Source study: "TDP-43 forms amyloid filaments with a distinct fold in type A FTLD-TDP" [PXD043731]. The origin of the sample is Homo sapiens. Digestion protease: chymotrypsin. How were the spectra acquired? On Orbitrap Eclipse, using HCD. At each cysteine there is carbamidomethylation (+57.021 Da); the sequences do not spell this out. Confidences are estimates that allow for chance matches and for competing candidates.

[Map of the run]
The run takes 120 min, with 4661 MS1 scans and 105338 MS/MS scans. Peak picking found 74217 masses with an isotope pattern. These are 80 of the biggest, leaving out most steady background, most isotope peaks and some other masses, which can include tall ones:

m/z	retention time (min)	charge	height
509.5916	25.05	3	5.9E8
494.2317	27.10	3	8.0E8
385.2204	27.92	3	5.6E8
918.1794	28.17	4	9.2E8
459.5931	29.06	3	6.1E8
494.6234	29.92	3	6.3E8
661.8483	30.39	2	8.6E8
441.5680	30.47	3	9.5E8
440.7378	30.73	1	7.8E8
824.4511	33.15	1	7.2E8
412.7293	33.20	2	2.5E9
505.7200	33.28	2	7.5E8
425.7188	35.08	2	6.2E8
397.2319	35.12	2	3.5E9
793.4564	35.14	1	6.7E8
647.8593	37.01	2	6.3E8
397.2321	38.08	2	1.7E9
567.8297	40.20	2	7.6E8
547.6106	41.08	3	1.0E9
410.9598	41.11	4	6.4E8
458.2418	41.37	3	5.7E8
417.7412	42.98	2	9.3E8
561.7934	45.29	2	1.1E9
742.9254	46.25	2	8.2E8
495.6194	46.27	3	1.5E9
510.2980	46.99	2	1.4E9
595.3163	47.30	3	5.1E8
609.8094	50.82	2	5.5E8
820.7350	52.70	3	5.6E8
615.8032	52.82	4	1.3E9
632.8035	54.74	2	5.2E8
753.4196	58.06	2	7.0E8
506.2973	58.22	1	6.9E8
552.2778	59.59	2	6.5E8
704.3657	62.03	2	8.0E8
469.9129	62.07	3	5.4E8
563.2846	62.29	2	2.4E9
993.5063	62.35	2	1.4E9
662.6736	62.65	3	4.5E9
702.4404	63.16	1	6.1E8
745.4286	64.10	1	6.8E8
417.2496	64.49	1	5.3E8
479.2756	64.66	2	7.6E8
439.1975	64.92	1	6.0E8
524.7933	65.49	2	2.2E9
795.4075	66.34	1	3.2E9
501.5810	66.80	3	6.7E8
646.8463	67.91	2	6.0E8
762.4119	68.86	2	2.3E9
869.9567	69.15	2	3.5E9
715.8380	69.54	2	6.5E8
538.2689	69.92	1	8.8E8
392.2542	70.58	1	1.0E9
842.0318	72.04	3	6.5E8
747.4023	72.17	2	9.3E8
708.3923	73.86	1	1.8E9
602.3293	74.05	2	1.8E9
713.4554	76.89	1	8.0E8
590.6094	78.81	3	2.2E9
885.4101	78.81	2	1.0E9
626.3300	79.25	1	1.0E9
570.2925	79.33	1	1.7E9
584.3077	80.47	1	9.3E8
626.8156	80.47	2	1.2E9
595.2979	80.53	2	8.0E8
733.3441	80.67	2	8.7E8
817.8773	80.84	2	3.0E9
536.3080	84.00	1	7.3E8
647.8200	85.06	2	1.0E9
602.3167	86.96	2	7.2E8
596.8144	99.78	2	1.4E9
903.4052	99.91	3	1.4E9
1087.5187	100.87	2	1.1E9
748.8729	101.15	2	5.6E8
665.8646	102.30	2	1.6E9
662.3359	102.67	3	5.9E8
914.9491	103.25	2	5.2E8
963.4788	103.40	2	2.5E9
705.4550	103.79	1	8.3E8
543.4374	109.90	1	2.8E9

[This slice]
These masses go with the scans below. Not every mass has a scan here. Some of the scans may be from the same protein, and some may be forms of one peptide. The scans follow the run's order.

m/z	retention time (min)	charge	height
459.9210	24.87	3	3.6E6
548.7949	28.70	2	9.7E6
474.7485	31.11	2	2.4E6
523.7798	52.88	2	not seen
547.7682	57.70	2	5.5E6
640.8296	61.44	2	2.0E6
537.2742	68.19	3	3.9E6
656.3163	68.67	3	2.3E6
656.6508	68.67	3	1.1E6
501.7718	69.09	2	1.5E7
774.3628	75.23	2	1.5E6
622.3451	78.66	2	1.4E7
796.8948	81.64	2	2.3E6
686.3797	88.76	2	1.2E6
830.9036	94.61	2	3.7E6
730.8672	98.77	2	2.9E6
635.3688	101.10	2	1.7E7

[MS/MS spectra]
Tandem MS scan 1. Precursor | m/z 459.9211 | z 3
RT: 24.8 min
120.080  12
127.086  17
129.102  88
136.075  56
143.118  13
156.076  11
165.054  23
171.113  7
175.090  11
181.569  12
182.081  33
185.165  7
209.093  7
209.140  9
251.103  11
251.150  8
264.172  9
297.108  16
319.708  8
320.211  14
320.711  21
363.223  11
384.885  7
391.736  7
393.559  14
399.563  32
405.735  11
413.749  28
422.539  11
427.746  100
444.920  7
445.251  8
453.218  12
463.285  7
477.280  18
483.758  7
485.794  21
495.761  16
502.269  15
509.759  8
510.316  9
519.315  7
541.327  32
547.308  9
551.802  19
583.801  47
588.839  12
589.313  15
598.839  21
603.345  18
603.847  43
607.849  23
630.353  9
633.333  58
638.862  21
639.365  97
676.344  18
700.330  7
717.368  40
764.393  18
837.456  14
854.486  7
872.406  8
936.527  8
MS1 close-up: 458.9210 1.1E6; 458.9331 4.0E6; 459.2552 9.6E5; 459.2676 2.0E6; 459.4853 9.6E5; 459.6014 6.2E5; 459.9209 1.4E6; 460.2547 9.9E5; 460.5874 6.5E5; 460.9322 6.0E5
Explained peaks:
182.081: y1 +Y
297.108: y2 +D
264.172: b4 2+
363.223: b6 2+ +PT
854.486: b7 +E
427.746: b7 2+
477.280: b8 2+ +V
541.327: b9 2+ +K
598.839: b10 2+ +D
510.316: b4-NH3
837.456: b7-NH3
936.527: b8-NH3
136.075: Imm-Y
Leading candidate: RRLTPTEVKDY 0.99
Protein: Proteasome subunit alpha type-2 (PSMA2, P25787)

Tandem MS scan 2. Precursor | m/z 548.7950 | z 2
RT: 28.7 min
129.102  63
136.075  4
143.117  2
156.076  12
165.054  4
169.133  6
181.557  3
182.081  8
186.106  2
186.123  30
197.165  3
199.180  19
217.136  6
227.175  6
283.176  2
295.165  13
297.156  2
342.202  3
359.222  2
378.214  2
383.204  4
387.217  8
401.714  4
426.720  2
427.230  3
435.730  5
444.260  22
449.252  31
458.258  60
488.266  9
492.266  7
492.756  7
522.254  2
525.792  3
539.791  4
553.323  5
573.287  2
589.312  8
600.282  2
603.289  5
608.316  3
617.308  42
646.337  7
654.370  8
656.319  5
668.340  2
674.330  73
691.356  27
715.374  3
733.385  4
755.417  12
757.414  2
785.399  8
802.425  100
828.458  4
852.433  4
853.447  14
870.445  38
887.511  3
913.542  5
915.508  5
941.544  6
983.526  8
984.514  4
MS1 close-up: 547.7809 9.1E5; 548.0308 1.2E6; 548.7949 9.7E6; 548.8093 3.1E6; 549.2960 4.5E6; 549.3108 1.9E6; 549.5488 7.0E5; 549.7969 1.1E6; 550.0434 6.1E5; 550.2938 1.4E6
Explained peaks:
182.081: y1 +Y
295.165: y2 +I
387.217: b3 +RMV
488.266: b4 +T
617.308: b5 +E
674.330: b6 +G
802.425: b7 +K
401.714: b7 2+
915.508: b8 +I
458.258: b8 2+
600.282: b5-NH3
656.319: b6-H2O
785.399: b7-NH3
449.252: b8-H2O 2+
359.222: a3
589.312: a5
646.337: a6
887.511: a8
539.791: p-H2O 2+
186.123: GK internal
136.075: Imm-Y
Leading candidate: RMVTEGKIY 0.99
Protein: 26S proteasome non-ATPase regulatory subunit 12 (PSMD12, O00232)

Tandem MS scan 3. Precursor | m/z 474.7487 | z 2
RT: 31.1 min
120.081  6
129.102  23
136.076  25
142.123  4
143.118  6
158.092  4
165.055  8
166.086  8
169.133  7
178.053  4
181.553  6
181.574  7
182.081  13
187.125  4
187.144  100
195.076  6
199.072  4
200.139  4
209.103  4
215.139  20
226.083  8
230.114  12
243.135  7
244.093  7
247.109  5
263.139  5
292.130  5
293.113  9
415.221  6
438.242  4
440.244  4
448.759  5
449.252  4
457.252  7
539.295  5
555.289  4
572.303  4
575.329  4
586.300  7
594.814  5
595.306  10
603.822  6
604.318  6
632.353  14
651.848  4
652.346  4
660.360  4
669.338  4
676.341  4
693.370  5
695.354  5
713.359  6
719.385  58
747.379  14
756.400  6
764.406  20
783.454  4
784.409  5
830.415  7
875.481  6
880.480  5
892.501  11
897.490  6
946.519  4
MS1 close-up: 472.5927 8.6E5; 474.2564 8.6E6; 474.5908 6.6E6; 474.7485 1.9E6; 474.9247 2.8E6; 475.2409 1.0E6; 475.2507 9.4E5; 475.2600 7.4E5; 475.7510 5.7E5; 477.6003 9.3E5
Explained peaks:
166.086: y1 +F
263.139: y2 +P
575.329: y5 +GVR
632.353: y6 +G
719.385: y7 +S
230.114: b2 +TQ
830.415: y8-NH3
415.221: y8-H2O 2+
669.338: b7-NH3
120.081: Imm-F
Leading candidate: TQSGGVRPF 0.99
Protein: Proteasome subunit alpha type-2 (PSMA2, P25787)

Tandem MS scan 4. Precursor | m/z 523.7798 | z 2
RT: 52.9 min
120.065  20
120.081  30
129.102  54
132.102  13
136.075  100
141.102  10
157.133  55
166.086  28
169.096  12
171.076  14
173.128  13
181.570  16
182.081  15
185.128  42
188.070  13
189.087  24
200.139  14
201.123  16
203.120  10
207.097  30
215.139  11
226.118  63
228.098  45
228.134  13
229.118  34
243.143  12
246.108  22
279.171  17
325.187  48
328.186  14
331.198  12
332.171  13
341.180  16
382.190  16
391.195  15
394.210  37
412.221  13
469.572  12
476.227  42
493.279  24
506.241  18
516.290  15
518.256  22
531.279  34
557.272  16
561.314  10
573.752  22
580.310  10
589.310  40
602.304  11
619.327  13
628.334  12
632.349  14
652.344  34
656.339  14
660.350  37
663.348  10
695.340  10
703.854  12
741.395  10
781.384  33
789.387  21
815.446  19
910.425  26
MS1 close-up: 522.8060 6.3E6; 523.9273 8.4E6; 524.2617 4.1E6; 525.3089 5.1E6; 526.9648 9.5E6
Explained peaks:
120.065: y1 +T
207.097: y2 +S
531.279: y5 +PQV
602.304: y6 +A
185.128: b2 +AI
516.290: b5 +YPA
741.395: b7 +PQ
189.087: y2-H2O
157.133: a2
325.187: PQV internal
394.210: PAPQ internal
412.221: PQVS internal
493.279: PAPQV internal
580.310: PAPQVS internal
136.075: Imm-Y
Leading candidate: AIYPAPQVST 0.99
Protein: Tubulin alpha-3C chain (TUBA3C, P0DPH7) (or a close relative)

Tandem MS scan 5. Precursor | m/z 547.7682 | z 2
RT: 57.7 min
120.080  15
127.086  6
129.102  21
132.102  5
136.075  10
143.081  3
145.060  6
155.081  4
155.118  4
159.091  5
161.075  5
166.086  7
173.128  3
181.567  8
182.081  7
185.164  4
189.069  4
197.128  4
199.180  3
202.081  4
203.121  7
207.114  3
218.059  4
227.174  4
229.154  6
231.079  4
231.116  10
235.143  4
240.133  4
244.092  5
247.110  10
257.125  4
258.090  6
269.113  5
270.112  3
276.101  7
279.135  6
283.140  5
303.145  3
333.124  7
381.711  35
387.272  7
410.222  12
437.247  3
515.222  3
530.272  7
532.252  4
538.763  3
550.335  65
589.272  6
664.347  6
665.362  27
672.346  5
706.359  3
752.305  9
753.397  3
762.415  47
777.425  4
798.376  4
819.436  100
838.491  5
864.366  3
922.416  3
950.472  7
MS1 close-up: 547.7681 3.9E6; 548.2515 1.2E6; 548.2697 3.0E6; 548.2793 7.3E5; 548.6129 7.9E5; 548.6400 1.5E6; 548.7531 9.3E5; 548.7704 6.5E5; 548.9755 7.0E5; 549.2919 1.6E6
Explained peaks:
132.102: y1 +L
387.272: y3 +RV
550.335: y4 +Y
665.362: y5 +D
762.415: y6 +P
381.711: y6 2+
819.436: y7 +G
410.222: y7 2+
950.472: y8 +M
145.060: b2 +SG
276.101: b3 +M
333.124: b4 +G
864.366: b8
258.090: b3-H2O
538.763: p-H2O 2+
127.086: GP-CO internal
155.081: GP internal
161.075: GM-CO internal
189.069: GM internal
532.252: PDYR internal
136.075: Imm-Y
Leading candidate: SGMGPDYRVL 0.99
Protein: Proteasome subunit alpha type-2 (PSMA2, P25787)

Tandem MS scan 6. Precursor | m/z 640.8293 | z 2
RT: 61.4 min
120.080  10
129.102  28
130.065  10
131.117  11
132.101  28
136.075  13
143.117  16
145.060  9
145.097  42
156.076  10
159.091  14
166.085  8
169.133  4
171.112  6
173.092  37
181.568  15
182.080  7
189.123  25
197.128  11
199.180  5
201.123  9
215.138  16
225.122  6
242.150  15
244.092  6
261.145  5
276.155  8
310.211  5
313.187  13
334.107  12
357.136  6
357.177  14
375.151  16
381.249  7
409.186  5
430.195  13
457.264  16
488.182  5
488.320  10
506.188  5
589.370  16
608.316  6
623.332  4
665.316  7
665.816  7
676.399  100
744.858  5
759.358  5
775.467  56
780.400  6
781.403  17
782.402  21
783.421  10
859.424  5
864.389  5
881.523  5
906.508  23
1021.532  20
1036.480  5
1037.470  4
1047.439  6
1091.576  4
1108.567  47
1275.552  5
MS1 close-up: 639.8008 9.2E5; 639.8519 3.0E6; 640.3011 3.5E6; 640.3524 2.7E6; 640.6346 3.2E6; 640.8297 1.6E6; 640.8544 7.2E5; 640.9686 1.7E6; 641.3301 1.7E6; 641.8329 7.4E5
Explained peaks:
132.101: y1 +L
488.320: y4 +SRI
589.370: y5 +T
676.399: y6 +S
775.467: y7 +V
906.508: y8 +M
1021.532: y9 +D
1108.567: y10 +S
173.092: b2 +TA
375.151: b4 +SD
506.188: b5 +M
1036.480: b10
357.136: b4-H2O
488.182: b5-H2O
145.097: a2
334.107: SDM internal
Leading candidate: TASDMVSTSRIL 0.99
Protein: 26S proteasome non-ATPase regulatory subunit 12 (PSMD12, O00232)

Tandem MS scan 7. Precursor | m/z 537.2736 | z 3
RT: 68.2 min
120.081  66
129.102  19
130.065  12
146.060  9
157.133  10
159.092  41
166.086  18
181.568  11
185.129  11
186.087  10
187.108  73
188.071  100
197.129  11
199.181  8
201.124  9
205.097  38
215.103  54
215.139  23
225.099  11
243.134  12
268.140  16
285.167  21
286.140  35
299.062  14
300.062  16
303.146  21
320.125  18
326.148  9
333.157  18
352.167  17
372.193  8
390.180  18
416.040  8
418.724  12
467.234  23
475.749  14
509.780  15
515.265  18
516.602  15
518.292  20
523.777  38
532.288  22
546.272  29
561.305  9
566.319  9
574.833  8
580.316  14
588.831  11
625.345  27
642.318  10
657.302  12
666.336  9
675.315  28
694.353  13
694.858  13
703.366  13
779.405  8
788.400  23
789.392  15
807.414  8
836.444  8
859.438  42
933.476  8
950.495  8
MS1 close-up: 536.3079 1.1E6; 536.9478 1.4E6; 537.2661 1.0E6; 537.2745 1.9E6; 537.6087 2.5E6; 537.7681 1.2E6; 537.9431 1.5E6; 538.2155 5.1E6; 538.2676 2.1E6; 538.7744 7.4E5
Explained peaks:
205.097: y1 +W
320.125: y2 +D
285.167: b2 +QR
625.345: b5 +PKD
836.444: b7 +PN
418.724: b7 2+
950.495: b8 +N
475.749: b8 2+
532.288: b9 2+ +L
588.831: b10 2+ +L
703.366: b12 2+ +ND
642.318: y5-H2O
268.140: b2-NH3
467.234: b8-NH3 2+
523.777: b9-NH3 2+
580.316: b10-NH3 2+
694.353: b12-H2O 2+
694.858: b12-NH3 2+
326.148: PNN internal
159.092: Imm-W
Leading candidate: QRPKDPNNLLNDW 0.99
Protein: 26S proteasome non-ATPase regulatory subunit 12 (PSMD12, O00232)

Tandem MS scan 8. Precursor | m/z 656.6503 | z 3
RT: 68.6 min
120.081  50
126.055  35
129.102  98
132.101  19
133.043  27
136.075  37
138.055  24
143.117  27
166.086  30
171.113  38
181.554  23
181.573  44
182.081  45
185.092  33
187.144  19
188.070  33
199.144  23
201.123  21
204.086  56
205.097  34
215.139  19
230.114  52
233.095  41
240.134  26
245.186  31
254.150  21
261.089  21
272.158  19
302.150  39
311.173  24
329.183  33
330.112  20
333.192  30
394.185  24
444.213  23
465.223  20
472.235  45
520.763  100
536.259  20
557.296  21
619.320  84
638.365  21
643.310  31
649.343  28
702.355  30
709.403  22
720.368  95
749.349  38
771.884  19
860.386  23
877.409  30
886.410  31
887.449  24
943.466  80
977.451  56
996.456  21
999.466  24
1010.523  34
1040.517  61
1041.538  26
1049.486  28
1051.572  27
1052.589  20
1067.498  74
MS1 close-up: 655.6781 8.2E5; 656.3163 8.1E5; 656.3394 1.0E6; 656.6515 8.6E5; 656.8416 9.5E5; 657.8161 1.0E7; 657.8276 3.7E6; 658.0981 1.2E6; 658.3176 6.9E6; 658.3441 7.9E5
Explained peaks:
205.097: y1 +W
333.192: y2 +K
749.349: y6
877.409: y7 +Q
619.320: b5
720.368: b6 +T
977.451: b8 +PC
860.386: y7-NH3
702.355: b6-H2O
133.043: Imm-C(cam)
136.075: Imm-Y
Leading candidate: RAIYDTPCIQAESEKW via the M+1 peak 0.90
Protein: 26S proteasome non-ATPase regulatory subunit 12 (PSMD12, O00232)

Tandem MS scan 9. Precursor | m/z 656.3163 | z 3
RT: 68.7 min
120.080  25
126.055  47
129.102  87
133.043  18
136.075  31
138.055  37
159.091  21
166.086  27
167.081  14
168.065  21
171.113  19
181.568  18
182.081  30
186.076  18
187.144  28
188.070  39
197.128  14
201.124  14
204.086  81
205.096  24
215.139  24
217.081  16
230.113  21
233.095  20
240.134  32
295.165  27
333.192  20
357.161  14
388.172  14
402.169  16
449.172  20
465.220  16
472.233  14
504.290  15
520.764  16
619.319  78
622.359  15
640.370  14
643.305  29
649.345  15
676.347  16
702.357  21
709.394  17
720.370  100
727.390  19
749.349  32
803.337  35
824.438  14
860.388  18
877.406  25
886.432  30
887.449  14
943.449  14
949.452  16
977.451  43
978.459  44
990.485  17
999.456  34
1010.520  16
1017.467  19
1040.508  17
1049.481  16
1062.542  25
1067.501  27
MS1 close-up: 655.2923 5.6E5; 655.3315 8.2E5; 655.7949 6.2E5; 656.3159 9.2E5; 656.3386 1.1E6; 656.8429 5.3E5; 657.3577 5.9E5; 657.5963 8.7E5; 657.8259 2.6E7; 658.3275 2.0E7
Explained peaks:
205.096: y1 +W
333.192: y2 +K
749.349: y6
877.406: y7 +Q
990.485: y8 +I
504.290: b4
619.319: b5 +D
720.370: b6 +T
977.451: b8 +PC
860.388: y7-NH3
702.357: b6-H2O
949.452: a8
133.043: Imm-C(cam)
136.075: Imm-Y
159.091: Imm-W
978.459: b8 isotope
Leading candidate: RAIYDTPCIQAESEKW 0.99
Protein: 26S proteasome non-ATPase regulatory subunit 12 (PSMD12, O00232)

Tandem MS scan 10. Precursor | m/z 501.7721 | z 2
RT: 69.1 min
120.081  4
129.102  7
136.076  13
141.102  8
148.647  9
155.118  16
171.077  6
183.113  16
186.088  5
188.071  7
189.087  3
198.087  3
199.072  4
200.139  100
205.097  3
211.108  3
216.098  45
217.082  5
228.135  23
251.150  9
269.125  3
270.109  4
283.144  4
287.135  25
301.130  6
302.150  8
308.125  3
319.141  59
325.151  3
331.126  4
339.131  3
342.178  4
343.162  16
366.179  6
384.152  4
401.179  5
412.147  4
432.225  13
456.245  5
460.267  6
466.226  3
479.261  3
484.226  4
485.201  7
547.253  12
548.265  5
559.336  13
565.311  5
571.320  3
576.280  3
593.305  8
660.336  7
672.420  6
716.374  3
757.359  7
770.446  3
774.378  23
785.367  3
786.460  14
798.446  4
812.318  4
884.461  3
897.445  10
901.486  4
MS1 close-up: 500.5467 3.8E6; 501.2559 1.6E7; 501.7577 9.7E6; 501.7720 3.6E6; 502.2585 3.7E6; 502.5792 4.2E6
Explained peaks:
205.097: y1 +W
460.267: y3 +RV
559.336: y4 +V
672.420: y5 +L
786.460: y6 +N
901.486: y7 +D
217.082: b2 +TD
331.126: b3 +N
798.446: b7
884.461: y7-NH3
199.072: b2-H2O
189.087: a2
Leading candidate: TDNLVRVW 0.90
Protein: Small ribosomal subunit protein RACK1 (RACK1, P63244)

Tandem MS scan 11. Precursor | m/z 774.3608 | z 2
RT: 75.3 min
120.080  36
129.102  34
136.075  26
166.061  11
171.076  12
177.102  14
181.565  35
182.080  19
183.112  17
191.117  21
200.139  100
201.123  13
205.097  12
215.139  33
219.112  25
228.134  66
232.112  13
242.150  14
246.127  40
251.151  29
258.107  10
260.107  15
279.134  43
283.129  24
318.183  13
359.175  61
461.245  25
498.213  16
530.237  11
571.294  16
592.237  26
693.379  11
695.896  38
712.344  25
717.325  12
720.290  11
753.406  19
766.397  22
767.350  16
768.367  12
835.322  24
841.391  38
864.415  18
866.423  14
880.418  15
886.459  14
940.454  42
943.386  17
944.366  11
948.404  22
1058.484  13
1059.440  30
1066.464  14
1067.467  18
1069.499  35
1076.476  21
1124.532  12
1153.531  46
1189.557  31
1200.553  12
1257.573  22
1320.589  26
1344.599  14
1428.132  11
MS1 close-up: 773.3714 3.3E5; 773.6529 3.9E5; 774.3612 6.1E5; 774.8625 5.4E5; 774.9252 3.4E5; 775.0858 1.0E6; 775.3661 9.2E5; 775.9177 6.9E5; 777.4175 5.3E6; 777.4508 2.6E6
Explained peaks:
182.080: y1 +Y
592.237: y5
720.290: y6 +Q
835.322: y7 +D
948.404: y8 +L
1076.476: y9 +Q
1189.557: y10 +I
1320.589: y11 +M
228.134: b2 +NL
359.175: b3 +M
1059.440: y9-NH3
200.139: a2
136.075: Imm-Y
Leading candidate: NLMIQLDQHEGSY 0.99
Protein: 26S proteasome non-ATPase regulatory subunit 12 (PSMD12, O00232)

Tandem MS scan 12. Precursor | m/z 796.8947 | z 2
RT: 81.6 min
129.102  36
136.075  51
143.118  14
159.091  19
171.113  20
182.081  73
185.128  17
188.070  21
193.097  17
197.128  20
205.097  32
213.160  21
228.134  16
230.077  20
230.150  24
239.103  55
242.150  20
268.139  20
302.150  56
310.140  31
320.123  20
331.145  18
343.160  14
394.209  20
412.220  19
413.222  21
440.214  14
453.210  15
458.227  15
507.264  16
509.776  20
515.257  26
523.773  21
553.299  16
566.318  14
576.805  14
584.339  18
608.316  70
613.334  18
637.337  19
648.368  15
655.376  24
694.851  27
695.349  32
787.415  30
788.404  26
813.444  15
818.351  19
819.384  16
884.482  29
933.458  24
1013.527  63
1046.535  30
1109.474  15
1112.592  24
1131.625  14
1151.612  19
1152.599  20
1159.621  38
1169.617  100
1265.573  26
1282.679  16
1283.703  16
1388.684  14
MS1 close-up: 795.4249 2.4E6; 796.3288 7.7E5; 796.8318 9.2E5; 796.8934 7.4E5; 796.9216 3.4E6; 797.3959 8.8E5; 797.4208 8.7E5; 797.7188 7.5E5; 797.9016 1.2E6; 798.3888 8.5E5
Compared with scan 7, the neutral mass is about 17.02 Da lighter. Recurring here: that scan's y1 and y2. Shifted by that mass, divided by the ion's charge: scan 7's b2 to 268.139, b5 to 608.316, b8 to 933.458, b9 2+ to 523.773, b12 2+ to 694.851.
Explained peaks:
205.097: y1 +W
320.123: y2 +D
268.139: b2 +[-17.0265]-QR
608.316: b5 +PKD
933.458: b8 +PNN
1046.535: b9 +L
523.773: b9 2+
1159.621: b10 +L
637.337: b11 2+ +N
1388.684: b12 +D
694.851: b12 2+
458.227: b8-H2O 2+
515.257: b9-NH3 2+
1131.625: a10
343.160: LND internal
159.091: Imm-W
695.349: b12 2+ isotope
Leading candidate: [-17.0265]-QRPKDPNNLLNDW 0.99
Protein: 26S proteasome non-ATPase regulatory subunit 12 (PSMD12, O00232)
Likely also present: KDLNLAGTAEVGLAGY [z=2] - y1 182.081, y2 239.103, y3 310.140, b5 584.339, b6 655.376, b8 813.444, b9 884.482, b10 1013.527, b11 1112.592, b12 1169.617

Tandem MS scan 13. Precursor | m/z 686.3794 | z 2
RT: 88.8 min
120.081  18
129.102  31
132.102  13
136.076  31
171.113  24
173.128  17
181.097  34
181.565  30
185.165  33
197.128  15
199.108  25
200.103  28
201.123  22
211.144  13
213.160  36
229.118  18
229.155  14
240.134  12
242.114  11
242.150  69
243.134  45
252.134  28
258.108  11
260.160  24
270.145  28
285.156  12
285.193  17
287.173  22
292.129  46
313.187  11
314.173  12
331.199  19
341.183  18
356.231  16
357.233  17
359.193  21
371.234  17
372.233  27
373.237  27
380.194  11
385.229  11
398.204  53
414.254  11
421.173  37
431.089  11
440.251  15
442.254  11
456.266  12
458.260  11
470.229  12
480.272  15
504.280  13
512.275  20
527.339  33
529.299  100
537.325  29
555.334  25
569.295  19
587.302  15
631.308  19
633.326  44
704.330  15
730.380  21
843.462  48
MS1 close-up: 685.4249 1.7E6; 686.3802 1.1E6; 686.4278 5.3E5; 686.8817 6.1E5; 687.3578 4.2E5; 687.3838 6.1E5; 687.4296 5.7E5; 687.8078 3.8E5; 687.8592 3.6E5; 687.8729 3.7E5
Explained peaks:
132.102: y1 +L
260.160: y2 +Q
331.199: y3 +A
529.299: y5 +PT
213.160: b2 +LV
504.280: b4 +YQ
633.326: b5 +E
730.380: b6 +P
843.462: b7 +I
242.150: y2-H2O
243.134: y2-NH3
313.187: y3-H2O
314.173: y3-NH3
512.275: y5-NH3
185.165: a2
252.134: PTA-H2O internal
270.145: PTA internal
398.204: PTAQ internal
421.173: YQE internal
136.076: Imm-Y
Leading candidate: LVYQEPIPTAQL 0.99
Protein: Proteasome subunit alpha type-2 (PSMA2, P25787)

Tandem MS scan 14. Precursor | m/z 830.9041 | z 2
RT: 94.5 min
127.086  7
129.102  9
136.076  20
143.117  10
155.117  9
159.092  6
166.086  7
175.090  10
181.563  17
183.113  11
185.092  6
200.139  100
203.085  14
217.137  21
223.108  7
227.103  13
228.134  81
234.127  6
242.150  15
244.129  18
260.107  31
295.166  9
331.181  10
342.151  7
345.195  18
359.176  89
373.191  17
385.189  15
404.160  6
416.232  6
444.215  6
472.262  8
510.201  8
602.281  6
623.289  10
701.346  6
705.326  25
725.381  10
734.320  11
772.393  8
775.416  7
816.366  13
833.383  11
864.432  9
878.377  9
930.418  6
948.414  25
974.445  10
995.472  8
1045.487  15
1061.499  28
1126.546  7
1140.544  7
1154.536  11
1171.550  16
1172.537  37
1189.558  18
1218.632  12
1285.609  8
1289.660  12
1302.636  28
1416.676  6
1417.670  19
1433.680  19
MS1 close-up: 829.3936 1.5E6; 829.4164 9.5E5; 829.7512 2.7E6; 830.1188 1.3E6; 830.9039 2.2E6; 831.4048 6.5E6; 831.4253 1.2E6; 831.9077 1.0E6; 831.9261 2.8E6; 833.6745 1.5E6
Against scan 11, this peptide measures about 113.09 Da heavier. The peaks in common include that scan's b2 and b3. Moved by the same mass: scan 11's y1 to 295.166 (y2 here), y5 to 705.326 (y6 here), y6 to 833.383 (y7 here), y7 to 948.414 (y8 here), y8 to 1061.499 (y9 here).
Explained peaks:
295.166: y2 +YL
705.326: y6
833.383: y7 +Q
948.414: y8 +D
1061.499: y9 +L
1189.558: y10 +Q
1302.636: y11 +I
1433.680: y12 +M
228.134: b2 +NL
359.176: b3 +M
472.262: b4 +I
816.366: y7-NH3
1171.550: y10-H2O
1172.537: y10-NH3
1285.609: y11-NH3
1416.676: y12-NH3
342.151: b3-NH3
200.139: a2
331.181: a3
242.150: IQ internal
373.191: MIQ internal
136.076: Imm-Y
Leading candidate: NLMIQLDQHEGSYL 0.99
Protein: 26S proteasome non-ATPase regulatory subunit 12 (PSMD12, O00232)

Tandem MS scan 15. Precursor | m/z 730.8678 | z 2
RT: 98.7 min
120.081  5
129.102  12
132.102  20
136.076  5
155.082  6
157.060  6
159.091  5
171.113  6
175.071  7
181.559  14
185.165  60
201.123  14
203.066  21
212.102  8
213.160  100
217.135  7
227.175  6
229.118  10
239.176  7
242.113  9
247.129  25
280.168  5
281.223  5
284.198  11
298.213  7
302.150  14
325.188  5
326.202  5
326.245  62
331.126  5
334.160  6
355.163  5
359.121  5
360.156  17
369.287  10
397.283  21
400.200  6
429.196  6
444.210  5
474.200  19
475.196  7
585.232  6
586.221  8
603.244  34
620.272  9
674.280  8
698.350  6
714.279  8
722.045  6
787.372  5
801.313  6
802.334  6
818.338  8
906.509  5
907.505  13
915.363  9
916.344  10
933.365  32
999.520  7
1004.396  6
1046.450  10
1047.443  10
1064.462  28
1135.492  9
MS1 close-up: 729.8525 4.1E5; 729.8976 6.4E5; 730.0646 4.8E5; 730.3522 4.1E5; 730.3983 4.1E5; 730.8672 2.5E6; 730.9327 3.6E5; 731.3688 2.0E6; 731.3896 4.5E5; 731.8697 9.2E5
Explained peaks:
132.102: y1 +L
247.129: y2 +D
334.160: y3 +S
1064.462: y9
1135.492: y10 +A
213.160: b2 +VI
326.245: b3 +L
397.283: b4 +A
999.520: b9
229.118: y2-H2O
444.210: y4-H2O
802.334: y7-H2O
1046.450: y9-H2O
1047.443: y9-NH3
185.165: a2
369.287: a4
175.071: SD-CO internal
203.066: SD internal
227.175: IL internal
298.213: ILA internal
331.126: QSD internal
359.121: DNE internal
360.156: PFD internal
474.200: PFDN internal
603.244: PFDNE internal
120.081: Imm-F
Leading candidate: VILAPFDNEQSDL 0.99
Protein: 26S proteasome non-ATPase regulatory subunit 12 (PSMD12, O00232)

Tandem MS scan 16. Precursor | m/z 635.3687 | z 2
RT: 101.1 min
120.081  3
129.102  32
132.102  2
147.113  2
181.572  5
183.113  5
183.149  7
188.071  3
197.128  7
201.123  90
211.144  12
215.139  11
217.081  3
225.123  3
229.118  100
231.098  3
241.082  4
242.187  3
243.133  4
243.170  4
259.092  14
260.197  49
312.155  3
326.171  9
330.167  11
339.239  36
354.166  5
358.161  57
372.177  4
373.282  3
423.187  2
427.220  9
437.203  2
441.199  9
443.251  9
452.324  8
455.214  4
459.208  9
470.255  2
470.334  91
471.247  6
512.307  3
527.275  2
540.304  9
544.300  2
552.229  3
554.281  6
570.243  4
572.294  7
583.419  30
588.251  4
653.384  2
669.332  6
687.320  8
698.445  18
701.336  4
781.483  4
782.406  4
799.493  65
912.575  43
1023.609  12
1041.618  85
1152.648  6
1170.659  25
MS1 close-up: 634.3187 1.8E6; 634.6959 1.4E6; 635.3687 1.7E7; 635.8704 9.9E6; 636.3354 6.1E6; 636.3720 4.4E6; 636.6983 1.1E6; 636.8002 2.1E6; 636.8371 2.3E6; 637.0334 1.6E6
Explained peaks:
132.102: y1 +L
260.197: y2 +K
373.282: y3 +I
470.334: y4 +P
583.419: y5 +L
698.445: y6 +D
799.493: y7 +T
912.575: y8 +I
1041.618: y9 +E
1170.659: y10 +E
229.118: b2 +VE
358.161: b3 +E
471.247: b4 +I
572.294: b5 +T
687.320: b6 +D
242.187: y2-H2O
243.170: y2-NH3
452.324: y4-H2O
781.483: y7-H2O
1023.609: y9-H2O
512.307: y9-H2O 2+
1152.648: y10-H2O
554.281: b5-H2O
201.123: a2
330.167: a3
443.251: a4
544.300: a5
183.149: LP-CO internal
197.128: IT-H2O internal
211.144: LP internal
215.139: IT internal
217.081: TD internal
225.123: EI-H2O internal
231.098: EE-CO internal
241.082: EE-H2O internal
243.133: EI internal
259.092: EE internal
326.171: DLP internal
339.239: PIK internal
354.166: EEI-H2O internal
372.177: EEI internal
427.220: TDLP internal
459.208: EITD internal
Leading candidate: VEEITDLPIKL 0.99
Protein: 26S proteasome non-ATPase regulatory subunit 12 (PSMD12, O00232)

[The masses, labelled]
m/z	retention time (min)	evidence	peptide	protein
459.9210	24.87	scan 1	RRLTPTEVKDY	PSMA2
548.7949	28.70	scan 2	RMVTEGKIY	PSMD12
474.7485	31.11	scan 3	TQSGGVRPF	PSMA2
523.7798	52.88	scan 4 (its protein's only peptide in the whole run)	AIYPAPQVST	TUBA3C (or a close relative) (rests on one peptide)
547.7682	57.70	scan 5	SGMGPDYRVL	PSMA2
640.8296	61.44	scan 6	TASDMVSTSRIL	PSMD12
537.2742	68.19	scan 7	QRPKDPNNLLNDW	PSMD12
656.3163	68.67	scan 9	RAIYDTPCIQAESEKW	PSMD12
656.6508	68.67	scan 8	RAIYDTPCIQAESEKW via the M+1 peak	PSMD12
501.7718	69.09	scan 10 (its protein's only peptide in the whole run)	TDNLVRVW	RACK1 (rests on one peptide)
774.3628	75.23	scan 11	NLMIQLDQHEGSY	PSMD12
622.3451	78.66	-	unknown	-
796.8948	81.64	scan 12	[-17.0265]-QRPKDPNNLLNDW	PSMD12
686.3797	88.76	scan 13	LVYQEPIPTAQL	PSMA2
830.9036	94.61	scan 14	NLMIQLDQHEGSYL	PSMD12
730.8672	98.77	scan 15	VILAPFDNEQSDL	PSMD12
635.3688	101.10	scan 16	VEEITDLPIKL	PSMD12

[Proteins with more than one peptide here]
- Scans 1, 3, 5 and 13: 4 peptides of Proteasome subunit alpha type-2 (PSMA2, P25787). These scans cover residues 77-86, 99-110, 122-130 and 219-229 of its 234 residues.
- Scans 2, 6, 7, 8, 9, 11, 12, 14, 15 and 16: 8 peptides of 26S proteasome non-ATPase regulatory subunit 12 (PSMD12, O00232). These scans cover residues 56-67, 112-122, 129-137, 228-241, 248-263, 274-286 and 416-428 of its 456 residues.